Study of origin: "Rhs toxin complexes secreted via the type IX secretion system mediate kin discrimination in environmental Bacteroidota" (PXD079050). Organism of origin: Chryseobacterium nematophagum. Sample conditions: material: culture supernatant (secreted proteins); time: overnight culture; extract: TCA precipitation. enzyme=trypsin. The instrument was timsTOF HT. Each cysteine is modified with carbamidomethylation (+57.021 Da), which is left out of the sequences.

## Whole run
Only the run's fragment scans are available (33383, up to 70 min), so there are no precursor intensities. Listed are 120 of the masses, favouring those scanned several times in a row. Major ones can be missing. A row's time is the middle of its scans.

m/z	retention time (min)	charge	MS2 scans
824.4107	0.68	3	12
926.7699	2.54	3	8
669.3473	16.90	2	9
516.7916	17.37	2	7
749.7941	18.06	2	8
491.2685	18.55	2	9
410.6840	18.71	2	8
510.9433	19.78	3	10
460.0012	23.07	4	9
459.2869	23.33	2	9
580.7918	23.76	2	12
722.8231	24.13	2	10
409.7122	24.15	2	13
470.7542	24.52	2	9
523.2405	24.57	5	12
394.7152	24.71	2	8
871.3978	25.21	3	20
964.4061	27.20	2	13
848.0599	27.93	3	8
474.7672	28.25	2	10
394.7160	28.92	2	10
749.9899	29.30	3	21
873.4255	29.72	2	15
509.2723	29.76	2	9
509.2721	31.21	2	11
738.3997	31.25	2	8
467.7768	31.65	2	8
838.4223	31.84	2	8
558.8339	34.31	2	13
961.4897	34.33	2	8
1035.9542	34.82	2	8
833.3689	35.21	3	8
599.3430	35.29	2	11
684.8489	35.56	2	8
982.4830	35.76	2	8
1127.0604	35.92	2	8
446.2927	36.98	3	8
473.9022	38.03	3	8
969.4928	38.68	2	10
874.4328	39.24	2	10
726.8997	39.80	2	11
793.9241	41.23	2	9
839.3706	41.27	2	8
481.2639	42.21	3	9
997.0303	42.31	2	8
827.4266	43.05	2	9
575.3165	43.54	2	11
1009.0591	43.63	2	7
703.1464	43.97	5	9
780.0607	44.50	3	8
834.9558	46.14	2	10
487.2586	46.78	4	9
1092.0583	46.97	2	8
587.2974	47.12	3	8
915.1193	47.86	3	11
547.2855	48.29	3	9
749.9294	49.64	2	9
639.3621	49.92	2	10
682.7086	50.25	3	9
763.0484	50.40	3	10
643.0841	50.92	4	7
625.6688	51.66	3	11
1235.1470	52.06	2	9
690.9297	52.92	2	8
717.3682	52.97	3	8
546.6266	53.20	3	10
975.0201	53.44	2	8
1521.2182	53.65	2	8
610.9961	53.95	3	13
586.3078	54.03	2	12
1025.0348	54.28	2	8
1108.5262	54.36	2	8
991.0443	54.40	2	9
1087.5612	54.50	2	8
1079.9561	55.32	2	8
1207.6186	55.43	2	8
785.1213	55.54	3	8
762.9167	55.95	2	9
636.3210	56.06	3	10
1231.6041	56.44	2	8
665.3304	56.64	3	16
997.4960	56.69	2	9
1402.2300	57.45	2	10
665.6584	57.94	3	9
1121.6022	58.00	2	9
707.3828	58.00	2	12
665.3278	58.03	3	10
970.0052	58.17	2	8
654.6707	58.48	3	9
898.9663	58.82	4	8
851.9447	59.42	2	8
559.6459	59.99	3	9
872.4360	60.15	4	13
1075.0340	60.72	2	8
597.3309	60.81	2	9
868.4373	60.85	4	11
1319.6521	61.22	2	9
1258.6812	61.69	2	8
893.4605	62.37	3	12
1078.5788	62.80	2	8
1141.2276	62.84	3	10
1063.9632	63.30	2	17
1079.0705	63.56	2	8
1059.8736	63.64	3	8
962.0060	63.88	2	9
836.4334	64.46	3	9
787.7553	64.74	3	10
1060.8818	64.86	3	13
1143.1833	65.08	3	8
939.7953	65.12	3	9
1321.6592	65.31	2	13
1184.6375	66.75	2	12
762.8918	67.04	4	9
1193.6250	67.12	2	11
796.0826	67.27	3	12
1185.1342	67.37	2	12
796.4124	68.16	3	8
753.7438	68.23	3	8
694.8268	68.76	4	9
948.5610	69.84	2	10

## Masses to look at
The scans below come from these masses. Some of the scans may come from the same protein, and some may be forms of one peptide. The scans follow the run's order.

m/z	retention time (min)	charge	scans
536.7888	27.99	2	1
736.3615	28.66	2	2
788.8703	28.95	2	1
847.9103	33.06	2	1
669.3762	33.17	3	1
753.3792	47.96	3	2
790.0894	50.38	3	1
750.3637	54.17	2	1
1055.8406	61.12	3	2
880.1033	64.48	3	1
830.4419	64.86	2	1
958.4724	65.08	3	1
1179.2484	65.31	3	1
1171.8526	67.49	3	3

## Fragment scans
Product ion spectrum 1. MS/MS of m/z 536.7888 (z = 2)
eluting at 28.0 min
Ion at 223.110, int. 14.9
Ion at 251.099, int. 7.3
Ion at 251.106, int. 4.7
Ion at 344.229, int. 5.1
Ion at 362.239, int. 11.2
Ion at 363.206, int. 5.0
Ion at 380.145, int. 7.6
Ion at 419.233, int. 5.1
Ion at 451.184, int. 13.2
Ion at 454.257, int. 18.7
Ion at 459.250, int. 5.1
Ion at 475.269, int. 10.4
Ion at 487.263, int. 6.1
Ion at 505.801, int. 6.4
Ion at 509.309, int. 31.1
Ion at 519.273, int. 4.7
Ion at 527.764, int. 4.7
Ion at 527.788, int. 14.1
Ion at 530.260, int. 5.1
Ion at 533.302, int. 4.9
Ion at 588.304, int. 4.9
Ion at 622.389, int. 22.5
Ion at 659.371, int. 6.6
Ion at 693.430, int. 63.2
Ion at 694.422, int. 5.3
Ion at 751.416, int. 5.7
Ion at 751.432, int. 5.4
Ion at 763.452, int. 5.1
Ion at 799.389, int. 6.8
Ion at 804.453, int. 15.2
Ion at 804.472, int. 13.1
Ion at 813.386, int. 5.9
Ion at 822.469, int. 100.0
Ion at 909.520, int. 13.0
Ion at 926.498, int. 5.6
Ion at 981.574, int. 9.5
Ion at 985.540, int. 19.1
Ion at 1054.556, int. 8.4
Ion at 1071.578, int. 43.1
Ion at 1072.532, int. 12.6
Matched peaks: y3 +SKK = 362.239, y4 +F = 509.309, y5 +L = 622.389, y6 +A = 693.430, y7 +E = 822.469, y8 +Y = 985.540, b2 +SY = 251.106, b3 +E = 380.145, b4 +A = 451.184, y3-H2O = 344.229, y7-H2O = 804.453, a2 = 223.110, prec-H2O++ = 527.788, internal FSK = 363.206
Top candidate: SYEALFSKK [confident]

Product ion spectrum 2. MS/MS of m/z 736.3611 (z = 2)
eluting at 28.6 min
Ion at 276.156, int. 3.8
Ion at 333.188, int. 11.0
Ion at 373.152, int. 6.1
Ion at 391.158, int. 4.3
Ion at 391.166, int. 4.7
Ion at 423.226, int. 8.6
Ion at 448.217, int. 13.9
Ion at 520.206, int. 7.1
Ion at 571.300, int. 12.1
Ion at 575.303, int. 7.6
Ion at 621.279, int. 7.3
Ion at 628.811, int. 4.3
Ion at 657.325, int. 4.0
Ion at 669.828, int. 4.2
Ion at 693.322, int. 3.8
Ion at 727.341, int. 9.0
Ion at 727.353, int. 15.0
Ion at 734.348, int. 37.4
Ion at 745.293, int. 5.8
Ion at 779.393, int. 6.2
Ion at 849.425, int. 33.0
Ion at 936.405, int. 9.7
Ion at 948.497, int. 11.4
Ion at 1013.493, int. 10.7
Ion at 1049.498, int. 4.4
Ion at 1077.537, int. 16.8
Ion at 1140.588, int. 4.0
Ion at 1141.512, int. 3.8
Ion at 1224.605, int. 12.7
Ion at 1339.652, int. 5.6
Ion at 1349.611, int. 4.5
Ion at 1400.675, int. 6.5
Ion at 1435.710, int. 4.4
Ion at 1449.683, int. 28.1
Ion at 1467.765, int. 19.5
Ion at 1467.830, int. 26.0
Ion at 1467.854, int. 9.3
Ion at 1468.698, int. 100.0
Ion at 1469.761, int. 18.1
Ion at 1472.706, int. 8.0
Matched peaks: y2 +EK = 276.156, y3 +F = 423.226, y6 +NEI = 779.393, y8 +YA = 1013.493, y9++ +K = 571.300, y10++ +D = 628.811, y11++ +G = 657.325, y12 +S = 1400.675, b7 = 693.322, b9 +NE = 936.405, b10 +I = 1049.498, prec-H2O++ = 727.353
Top candidate: ASGDKYANEIFEK [confident]

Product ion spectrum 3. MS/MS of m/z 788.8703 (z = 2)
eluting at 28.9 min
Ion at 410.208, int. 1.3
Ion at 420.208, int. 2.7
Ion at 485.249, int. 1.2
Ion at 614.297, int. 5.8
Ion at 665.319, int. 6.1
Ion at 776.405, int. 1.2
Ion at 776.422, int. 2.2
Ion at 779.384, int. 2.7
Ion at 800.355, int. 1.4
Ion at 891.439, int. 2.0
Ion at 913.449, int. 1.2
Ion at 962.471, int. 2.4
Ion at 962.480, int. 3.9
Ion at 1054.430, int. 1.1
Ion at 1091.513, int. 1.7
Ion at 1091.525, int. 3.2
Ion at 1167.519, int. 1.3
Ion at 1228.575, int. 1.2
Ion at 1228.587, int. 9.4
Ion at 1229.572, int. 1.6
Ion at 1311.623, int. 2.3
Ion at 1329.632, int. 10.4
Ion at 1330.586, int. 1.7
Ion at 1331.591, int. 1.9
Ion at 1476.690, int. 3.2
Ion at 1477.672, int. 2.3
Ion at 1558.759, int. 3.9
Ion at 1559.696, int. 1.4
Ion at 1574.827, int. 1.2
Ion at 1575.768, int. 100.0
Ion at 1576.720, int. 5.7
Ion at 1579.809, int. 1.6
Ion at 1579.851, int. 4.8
Matched peaks: y8 = 1054.430, y9 +L = 1167.519, y10 +Y = 1330.586, y11 +F = 1477.672, b3 +VFY = 410.208, prec = 1576.720, y10 isotope = 1331.591
Top candidate: VFYLNTCDTCRK [probable]

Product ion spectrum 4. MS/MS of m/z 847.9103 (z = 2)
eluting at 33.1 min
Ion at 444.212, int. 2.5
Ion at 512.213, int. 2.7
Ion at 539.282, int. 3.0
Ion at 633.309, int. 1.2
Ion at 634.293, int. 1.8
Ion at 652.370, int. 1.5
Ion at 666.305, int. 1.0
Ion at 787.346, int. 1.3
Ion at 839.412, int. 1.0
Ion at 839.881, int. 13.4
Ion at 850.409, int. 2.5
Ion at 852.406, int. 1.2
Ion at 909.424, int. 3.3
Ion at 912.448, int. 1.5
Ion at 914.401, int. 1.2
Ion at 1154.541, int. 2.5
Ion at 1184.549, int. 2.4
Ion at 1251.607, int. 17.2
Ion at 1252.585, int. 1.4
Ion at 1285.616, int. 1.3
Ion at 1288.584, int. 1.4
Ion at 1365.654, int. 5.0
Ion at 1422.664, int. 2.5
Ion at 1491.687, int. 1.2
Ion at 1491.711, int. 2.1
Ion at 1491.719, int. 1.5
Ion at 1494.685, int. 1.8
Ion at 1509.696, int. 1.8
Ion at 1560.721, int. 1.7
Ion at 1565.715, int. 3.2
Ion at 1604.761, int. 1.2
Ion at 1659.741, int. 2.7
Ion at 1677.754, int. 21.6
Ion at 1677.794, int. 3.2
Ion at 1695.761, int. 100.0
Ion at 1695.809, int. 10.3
Matched peaks: y4 = 539.282, y5 +I = 652.370, y7 +EM = 912.448, y10 +GGQ = 1154.541, y11 +P = 1251.607, y12 +N = 1365.654, y13 +E = 1494.685, b4 = 444.212
Top candidate: SLENPGGQEMITQYK [confident]

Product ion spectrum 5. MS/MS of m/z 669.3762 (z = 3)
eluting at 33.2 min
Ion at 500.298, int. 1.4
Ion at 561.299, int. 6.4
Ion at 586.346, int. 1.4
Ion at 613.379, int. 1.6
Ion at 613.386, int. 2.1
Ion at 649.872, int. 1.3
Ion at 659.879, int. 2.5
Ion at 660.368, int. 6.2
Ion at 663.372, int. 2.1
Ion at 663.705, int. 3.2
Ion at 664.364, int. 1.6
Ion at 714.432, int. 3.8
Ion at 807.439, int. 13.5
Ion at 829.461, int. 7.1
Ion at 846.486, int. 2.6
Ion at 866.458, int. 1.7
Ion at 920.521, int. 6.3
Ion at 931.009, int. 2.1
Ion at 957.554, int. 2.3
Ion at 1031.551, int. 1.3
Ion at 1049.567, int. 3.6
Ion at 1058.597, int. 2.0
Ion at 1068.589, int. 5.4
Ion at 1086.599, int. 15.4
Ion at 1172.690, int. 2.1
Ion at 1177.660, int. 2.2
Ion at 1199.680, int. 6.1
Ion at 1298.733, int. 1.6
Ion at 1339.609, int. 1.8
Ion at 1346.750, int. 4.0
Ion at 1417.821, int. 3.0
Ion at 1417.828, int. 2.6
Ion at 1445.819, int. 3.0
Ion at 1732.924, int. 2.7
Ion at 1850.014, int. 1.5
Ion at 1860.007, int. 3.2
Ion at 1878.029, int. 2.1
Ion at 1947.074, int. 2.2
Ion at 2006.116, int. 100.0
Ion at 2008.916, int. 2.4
Matched peaks: y5 = 561.299, y6 +V = 660.368, y7 +F = 807.439, y8 +I = 920.521, y9 +E = 1049.567, y10 +K = 1177.660, y16 = 1850.014, b4 = 500.298, b5 +L = 613.379, b6 +T = 714.432, b7 +D = 829.461, b8 +K = 957.554, b9 +E = 1086.599, b10 +I = 1199.680, b11 +F = 1346.750, b12 +V = 1445.819, b15++ +GND = 866.458, b16 +K = 1860.007, y9-H2O = 1031.551, b9-H2O = 1068.589, a9 = 1058.597, a12 = 1417.821, prec-H2O+++ = 663.372, prec-NH3+++ = 663.705, prec = 2006.116
Top candidate: RPVFLTDKEIFVGNDKK [confident]

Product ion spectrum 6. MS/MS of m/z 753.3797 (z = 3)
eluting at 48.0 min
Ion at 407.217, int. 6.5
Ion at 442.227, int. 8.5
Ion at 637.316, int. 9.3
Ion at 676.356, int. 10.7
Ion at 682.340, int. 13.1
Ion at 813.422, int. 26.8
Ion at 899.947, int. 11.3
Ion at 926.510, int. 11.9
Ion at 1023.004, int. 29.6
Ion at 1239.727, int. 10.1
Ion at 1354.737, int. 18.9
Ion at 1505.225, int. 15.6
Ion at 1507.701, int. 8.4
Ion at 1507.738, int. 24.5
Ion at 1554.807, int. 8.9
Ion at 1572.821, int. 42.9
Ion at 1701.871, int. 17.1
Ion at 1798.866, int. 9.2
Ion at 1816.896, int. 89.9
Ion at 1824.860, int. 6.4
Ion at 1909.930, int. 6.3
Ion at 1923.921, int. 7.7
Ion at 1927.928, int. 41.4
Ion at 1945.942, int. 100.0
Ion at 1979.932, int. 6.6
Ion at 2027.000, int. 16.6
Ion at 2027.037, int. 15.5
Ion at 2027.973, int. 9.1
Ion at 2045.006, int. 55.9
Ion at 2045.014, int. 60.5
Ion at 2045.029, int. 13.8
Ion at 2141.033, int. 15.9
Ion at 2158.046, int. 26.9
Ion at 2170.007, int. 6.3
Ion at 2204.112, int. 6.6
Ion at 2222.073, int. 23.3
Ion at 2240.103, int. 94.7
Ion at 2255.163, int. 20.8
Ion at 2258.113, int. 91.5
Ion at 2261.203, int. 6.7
Matched peaks: none made
Top candidate: none found

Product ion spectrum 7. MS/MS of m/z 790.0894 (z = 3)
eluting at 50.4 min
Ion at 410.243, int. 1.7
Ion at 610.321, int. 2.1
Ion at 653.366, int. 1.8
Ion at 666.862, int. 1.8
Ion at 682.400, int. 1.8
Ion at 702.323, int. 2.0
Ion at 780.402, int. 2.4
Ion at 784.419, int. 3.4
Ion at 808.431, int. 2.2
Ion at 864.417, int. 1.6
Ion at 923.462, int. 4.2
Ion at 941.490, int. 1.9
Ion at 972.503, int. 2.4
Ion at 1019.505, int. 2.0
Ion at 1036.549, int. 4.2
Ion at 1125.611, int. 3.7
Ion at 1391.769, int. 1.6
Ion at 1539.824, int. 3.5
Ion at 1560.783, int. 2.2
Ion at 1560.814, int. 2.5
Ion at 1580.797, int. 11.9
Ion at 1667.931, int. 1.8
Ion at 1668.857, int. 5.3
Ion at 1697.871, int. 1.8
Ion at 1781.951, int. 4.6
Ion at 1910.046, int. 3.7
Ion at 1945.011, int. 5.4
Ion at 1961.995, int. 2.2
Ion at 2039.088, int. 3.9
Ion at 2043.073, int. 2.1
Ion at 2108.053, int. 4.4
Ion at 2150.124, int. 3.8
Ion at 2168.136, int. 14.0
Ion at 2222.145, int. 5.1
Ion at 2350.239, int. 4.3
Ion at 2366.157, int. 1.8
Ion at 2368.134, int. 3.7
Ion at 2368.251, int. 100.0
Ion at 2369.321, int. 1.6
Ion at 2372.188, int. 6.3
Matched peaks: y6 = 808.431, y7 +D = 923.462, y8 +L = 1036.549, y11 +ELL = 1391.769, y14 +DFK = 1781.951, y15 +K = 1910.046, y16 +E = 2039.088, y17 +E = 2168.136, b6 = 702.323, b10++ = 610.321, b11++ +L = 666.862, b13 +LD = 1560.814, b14 +H = 1697.871, b16 +YT = 1961.995, b18 +FL = 2222.145, y5-H2O = 653.366, y8-NH3 = 1019.505, y17-H2O = 2150.124, b16-H2O++ = 972.503, prec-NH3+++ = 784.419, prec = 2368.251
Top candidate: SLEEKDFKELLLDHYTFLK [confident]

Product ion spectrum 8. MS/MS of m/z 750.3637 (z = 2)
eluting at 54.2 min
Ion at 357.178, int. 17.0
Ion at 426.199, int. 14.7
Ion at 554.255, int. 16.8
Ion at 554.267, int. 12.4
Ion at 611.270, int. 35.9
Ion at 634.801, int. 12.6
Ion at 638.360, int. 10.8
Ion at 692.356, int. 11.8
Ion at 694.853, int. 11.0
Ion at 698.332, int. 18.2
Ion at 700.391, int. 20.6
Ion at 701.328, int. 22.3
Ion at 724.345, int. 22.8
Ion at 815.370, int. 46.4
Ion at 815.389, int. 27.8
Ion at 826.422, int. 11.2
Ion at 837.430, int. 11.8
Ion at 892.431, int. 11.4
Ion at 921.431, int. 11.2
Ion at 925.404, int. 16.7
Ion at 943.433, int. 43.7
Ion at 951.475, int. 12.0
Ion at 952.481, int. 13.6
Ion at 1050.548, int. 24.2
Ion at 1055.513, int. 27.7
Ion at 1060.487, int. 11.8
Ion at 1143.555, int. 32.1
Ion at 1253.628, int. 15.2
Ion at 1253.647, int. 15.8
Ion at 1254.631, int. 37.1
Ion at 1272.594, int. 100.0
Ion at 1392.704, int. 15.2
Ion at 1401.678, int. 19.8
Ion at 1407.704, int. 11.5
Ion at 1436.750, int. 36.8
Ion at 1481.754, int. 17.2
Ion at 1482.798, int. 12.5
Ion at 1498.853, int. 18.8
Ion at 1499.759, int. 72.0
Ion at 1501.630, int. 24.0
Matched peaks: y4 = 554.267, y5 +F = 701.328, y6 +N = 815.370, y7 +Q = 943.433, y9 +SL = 1143.555, y10 +E = 1272.594, b3 +NIE = 357.178, b4-H2O = 426.199
Top candidate: NIESLQNFFEMK [confident]
Further peaks fit a co-eluting peptide: VM(+15.99)GFVNILSFDDK/2 at m/z 750.88, with y5 = 611.270, y7 = 837.430, y8 = 951.475, y9 = 1050.548, y11 = 1254.631, y12 = 1401.678

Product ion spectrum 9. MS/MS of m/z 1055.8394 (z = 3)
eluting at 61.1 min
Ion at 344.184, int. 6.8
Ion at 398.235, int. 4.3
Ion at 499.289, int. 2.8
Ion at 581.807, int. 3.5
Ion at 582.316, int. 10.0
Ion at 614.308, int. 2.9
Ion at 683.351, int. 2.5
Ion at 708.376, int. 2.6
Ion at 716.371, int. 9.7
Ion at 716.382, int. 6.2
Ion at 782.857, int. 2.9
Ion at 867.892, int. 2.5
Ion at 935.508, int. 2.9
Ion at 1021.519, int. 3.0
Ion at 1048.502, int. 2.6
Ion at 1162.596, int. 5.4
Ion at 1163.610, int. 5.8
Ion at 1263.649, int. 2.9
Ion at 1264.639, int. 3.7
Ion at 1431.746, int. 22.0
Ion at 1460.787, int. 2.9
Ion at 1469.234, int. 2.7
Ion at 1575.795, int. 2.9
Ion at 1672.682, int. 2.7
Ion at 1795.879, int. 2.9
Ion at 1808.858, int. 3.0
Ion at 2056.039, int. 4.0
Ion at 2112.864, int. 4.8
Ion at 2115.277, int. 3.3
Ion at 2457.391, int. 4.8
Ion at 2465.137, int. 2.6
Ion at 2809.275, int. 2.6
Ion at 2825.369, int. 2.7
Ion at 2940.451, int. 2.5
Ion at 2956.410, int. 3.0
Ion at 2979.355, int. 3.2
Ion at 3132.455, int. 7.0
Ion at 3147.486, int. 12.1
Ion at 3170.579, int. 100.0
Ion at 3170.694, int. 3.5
Matched peaks: y10 = 1162.596, y10++ = 581.807, y11 +T = 1263.649, y13 +PA = 1431.746, y13++ = 716.371, y15 +GS = 1575.795, y23 = 2465.137, b4 = 398.235, b5 +T = 499.289, b6 +D = 614.308, y9-NH3 = 1048.502
Top candidate: GNLITDSFDNNGDNLGSPATPEEVEAFLTK [probable]

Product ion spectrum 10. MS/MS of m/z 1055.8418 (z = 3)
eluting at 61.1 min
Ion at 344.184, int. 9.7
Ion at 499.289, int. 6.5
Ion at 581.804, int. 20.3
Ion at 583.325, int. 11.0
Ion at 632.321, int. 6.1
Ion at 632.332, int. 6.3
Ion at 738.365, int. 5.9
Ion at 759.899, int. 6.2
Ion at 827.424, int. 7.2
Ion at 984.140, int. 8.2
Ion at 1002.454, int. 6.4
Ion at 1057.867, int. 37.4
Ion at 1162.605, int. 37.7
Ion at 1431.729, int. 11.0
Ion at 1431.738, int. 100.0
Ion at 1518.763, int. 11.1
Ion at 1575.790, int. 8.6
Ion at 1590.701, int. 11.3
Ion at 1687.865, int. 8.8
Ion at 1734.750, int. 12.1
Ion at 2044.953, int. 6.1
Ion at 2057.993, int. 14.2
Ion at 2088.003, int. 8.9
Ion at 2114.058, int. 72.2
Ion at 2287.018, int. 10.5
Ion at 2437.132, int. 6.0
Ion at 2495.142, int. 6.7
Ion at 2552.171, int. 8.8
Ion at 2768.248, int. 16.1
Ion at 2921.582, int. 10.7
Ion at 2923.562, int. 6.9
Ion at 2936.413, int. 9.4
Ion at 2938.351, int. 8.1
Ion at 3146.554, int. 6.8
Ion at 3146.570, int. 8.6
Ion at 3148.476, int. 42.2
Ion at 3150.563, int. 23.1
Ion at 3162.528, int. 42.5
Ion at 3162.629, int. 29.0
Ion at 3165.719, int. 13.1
The same precursor as scan 9 and at about the same time. Recurring here: scan 9's b5, y10, y10++, y13 and y15.
Matched peaks: y10 = 1162.605, y10++ = 581.804, y11++ +T = 632.332, y13 +PA = 1431.738, y14 +S = 1518.763, y14++ = 759.899, y15 +G = 1575.790, y24 = 2552.171, y26 +TD = 2768.248, b5 = 499.289, b15 = 1590.701, b17 +GS = 1734.750
Top candidate: GNLITDSFDNNGDNLGSPATPEEVEAFLTK [probable]

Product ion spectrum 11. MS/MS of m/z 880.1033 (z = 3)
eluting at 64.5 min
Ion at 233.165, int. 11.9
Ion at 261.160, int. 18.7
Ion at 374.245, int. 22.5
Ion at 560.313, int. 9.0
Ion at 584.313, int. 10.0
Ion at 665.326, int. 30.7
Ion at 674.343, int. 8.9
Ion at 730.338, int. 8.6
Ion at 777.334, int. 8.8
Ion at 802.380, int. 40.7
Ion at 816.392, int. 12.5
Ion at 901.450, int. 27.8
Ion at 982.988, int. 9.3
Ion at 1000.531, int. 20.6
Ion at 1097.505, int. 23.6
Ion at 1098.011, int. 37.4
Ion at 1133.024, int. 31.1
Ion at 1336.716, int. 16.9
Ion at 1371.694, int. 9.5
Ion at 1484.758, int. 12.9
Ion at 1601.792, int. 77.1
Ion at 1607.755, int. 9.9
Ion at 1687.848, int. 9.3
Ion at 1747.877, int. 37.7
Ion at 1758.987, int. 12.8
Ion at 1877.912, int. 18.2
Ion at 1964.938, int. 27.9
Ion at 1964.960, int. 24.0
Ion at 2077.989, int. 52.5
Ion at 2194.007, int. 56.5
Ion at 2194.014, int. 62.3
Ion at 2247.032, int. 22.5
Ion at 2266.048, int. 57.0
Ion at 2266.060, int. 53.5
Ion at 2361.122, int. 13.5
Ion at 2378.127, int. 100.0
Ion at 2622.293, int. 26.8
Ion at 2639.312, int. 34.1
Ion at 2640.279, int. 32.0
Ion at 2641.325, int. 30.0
Matched peaks: y5 = 665.326, y6 +H = 802.380, y7 +V = 901.450, y8 +V = 1000.531, y13 = 1601.792, y15 +EF = 1877.912, y16 +S = 1964.938, y16++ = 982.988, y18 +DN = 2194.007, y18++ = 1097.505, y19++ +A = 1133.024, y20 +L = 2378.127, b2 +FL = 261.160, b3 +L = 374.245, b5 +AD = 560.313, b6 +N = 674.343, y19-H2O = 2247.032, y20-NH3 = 2361.122, a2 = 233.165, y18++ isotope = 1098.011
Top candidate: FLLADNSEFPEDLFVVHTEYPR [confident]

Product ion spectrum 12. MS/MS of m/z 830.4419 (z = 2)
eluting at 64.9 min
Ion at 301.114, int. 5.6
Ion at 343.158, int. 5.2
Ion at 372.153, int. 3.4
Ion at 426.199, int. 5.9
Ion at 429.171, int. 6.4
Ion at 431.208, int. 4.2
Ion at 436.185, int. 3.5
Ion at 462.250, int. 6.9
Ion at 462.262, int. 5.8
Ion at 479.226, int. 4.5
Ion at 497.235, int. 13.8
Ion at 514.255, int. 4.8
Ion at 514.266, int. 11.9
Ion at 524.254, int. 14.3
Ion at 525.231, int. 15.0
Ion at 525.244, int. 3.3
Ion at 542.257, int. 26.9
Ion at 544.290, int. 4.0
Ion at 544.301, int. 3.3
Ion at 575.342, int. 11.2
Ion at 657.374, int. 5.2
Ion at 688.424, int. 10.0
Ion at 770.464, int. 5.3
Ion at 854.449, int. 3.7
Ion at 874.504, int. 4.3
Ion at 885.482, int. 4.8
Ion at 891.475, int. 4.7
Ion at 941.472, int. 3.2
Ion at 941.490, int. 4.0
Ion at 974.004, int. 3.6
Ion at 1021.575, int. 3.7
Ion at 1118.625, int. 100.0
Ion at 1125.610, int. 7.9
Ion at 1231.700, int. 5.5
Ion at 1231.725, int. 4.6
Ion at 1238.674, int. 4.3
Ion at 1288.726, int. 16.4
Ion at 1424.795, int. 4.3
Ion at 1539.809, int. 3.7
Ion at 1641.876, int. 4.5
Matched peaks: y4 = 462.262, y5 +I = 575.342, y6 +L = 688.424, y7 +W = 874.504, y8 +F = 1021.575, y9 +P = 1118.625, y10 +L = 1231.700, y11 +G = 1288.726, b3 +GEN = 301.114, b4 +A = 372.153, b5 +G = 429.171, b6 +L = 542.257, b6-H2O = 524.254, b6-NH3 = 525.231, a6 = 514.266, internal PFW = 431.208, internal LPFW = 544.290, internal PFWLI = 657.374, internal PFWLIL = 770.464
Top candidate: GENAGLPFWLILDSK [confident]

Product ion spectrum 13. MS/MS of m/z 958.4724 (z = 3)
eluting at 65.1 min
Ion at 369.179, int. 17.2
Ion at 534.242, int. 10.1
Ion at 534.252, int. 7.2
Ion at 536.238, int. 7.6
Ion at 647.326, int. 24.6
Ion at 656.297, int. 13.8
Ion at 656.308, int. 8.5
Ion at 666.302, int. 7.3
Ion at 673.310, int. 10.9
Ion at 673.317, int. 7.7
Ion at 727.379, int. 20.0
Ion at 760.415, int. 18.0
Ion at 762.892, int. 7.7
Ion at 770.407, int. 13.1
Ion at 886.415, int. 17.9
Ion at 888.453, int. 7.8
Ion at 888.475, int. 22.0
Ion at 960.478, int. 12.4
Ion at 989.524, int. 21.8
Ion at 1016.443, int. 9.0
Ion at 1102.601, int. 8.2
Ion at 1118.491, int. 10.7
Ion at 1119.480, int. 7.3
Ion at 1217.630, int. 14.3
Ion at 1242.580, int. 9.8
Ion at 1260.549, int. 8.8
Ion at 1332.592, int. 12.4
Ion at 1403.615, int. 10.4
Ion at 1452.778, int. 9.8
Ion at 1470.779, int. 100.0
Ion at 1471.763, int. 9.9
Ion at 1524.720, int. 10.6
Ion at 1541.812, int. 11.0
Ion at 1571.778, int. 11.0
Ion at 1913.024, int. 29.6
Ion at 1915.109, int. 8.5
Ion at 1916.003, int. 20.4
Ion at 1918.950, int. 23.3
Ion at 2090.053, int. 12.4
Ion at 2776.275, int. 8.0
Matched peaks: none made
Top candidate: unidentified

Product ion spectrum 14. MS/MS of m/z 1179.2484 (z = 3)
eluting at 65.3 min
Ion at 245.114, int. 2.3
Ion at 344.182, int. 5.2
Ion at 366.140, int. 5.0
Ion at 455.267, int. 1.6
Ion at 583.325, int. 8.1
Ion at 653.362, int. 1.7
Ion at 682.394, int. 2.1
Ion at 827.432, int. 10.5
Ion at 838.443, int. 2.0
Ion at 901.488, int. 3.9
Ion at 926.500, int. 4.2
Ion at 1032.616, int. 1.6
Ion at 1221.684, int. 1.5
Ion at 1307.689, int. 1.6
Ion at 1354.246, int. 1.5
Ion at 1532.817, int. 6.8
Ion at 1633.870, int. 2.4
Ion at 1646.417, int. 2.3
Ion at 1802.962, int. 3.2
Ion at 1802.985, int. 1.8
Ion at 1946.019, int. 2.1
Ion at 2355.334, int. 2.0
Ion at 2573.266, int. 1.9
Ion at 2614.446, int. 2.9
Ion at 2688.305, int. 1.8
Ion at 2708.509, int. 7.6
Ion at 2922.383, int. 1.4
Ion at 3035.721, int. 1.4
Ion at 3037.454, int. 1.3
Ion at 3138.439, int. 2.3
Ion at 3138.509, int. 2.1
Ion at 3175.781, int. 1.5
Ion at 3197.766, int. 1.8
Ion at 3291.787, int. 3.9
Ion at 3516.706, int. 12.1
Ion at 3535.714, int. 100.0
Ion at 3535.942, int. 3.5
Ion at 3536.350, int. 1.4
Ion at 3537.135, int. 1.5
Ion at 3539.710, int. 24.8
Relative to scan 10, this peptide measures about 370.22 Da heavier. Shifted by that mass: scan 10's y10 to 1532.817 (y13 here), y15 to 1946.019 (y18 here), y24 to 2922.383 (y27 here), y26 to 3138.509 (y29 here).
Matched peaks: y13 = 1532.817, y14 +T = 1633.870, y16++ +PA = 901.488, y18 +GS = 1946.019, y24 = 2573.266, y25 +D = 2688.305, y27 +SF = 2922.383, y28 +D = 3037.454, y29 +T = 3138.509, prec = 3535.714
Top candidate: GNLITDSFDNNGDNLGSPATPEEVEAFLTKLEK [probable]

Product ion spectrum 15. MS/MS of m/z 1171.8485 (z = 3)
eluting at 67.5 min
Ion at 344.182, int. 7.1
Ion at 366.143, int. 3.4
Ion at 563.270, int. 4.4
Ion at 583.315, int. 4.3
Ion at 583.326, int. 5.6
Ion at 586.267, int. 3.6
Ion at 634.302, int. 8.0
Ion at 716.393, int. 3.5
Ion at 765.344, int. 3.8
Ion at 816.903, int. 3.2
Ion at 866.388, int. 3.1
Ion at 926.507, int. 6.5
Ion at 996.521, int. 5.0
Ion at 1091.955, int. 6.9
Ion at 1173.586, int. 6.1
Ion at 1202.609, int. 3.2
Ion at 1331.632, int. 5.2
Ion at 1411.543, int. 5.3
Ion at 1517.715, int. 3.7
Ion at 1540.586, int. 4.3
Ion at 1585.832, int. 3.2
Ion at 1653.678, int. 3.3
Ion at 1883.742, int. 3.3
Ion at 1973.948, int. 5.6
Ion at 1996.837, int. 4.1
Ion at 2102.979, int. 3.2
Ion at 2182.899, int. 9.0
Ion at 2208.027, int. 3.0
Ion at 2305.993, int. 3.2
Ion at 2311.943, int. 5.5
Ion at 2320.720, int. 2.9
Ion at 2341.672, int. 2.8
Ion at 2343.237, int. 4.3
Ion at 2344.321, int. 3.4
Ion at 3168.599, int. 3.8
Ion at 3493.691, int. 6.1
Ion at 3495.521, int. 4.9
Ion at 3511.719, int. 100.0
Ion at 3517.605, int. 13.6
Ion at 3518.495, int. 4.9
Matched peaks: y5 = 563.270, y6 +A = 634.302, y7 +M = 765.344, y8 +T = 866.388, y13 = 1411.543, y14 +E = 1540.586, y15 +L = 1653.678, y17 +DD = 1883.742, y18 +L = 1996.837, y19 +W = 2182.899, y19++ = 1091.955, y20 +E = 2311.943, b6 = 716.393, b10 = 1202.609, b11 +E = 1331.632, b12 +W = 1517.715, b16 = 1973.948, b17 +E = 2102.979
Top candidate: FILNVEEEEVEWLDDLEGDDEETMADEATK [probable]

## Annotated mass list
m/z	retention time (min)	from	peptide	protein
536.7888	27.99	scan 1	SYEALFSKK	Arsenate reductase family protein (A0A3M7LCI0)
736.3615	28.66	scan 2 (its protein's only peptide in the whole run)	ASGDKYANEIFEK	Quinol:cytochrome C oxidoreductase (A0A3M7TBV7) (rests on one peptide)
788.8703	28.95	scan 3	VFYLNTCDTCRK	Arsenate reductase family protein (A0A3M7LCI0)
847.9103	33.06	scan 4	SLENPGGQEMITQYK	Thioredoxin family protein (A0A3M7L9C5)
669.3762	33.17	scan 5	RPVFLTDKEIFVGNDKK	Arsenate reductase family protein (A0A3M7LCI0)
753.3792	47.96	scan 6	unknown	-
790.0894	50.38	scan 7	SLEEKDFKELLLDHYTFLK	Arsenate reductase family protein (A0A3M7LCI0)
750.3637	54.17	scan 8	NIESLQNFFEMK	Arsenate reductase family protein (A0A3M7LCI0)
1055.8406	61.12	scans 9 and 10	GNLITDSFDNNGDNLGSPATPEEVEAFLTK	Thioredoxin family protein (A0A3M7L9C5)
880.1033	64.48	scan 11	FLLADNSEFPEDLFVVHTEYPR	Uncharacterized protein (A0A3M7TKH7)
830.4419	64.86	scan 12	GENAGLPFWLILDSK	Thioredoxin family protein (A0A3M7L9C5)
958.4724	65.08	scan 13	unknown	-
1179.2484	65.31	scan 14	GNLITDSFDNNGDNLGSPATPEEVEAFLTKLEK	Thioredoxin family protein (A0A3M7L9C5)
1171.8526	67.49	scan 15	FILNVEEEEVEWLDDLEGDDEETMADEATK	Uncharacterized protein (A0A3M7TKH7)

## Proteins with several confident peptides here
- Scans 1, 3, 5, 7 and 8: 5 peptides of Arsenate reductase family protein (D1632_09015, A0A3M7LCI0). These scans cover residues 4-15, 49-57 and 70-117 of its 118 residues.
- Scans 4, 9, 10, 12 and 14: 4 peptides of Thioredoxin family protein (D1632_07040, A0A3M7L9C5). These scans cover residues 89-151 of its 170 residues.
- Scans 11 and 15: 2 peptides of Uncharacterized protein (D1631_12580, A0A3M7TKH7). These scans cover residues 6-57 of its 79 residues.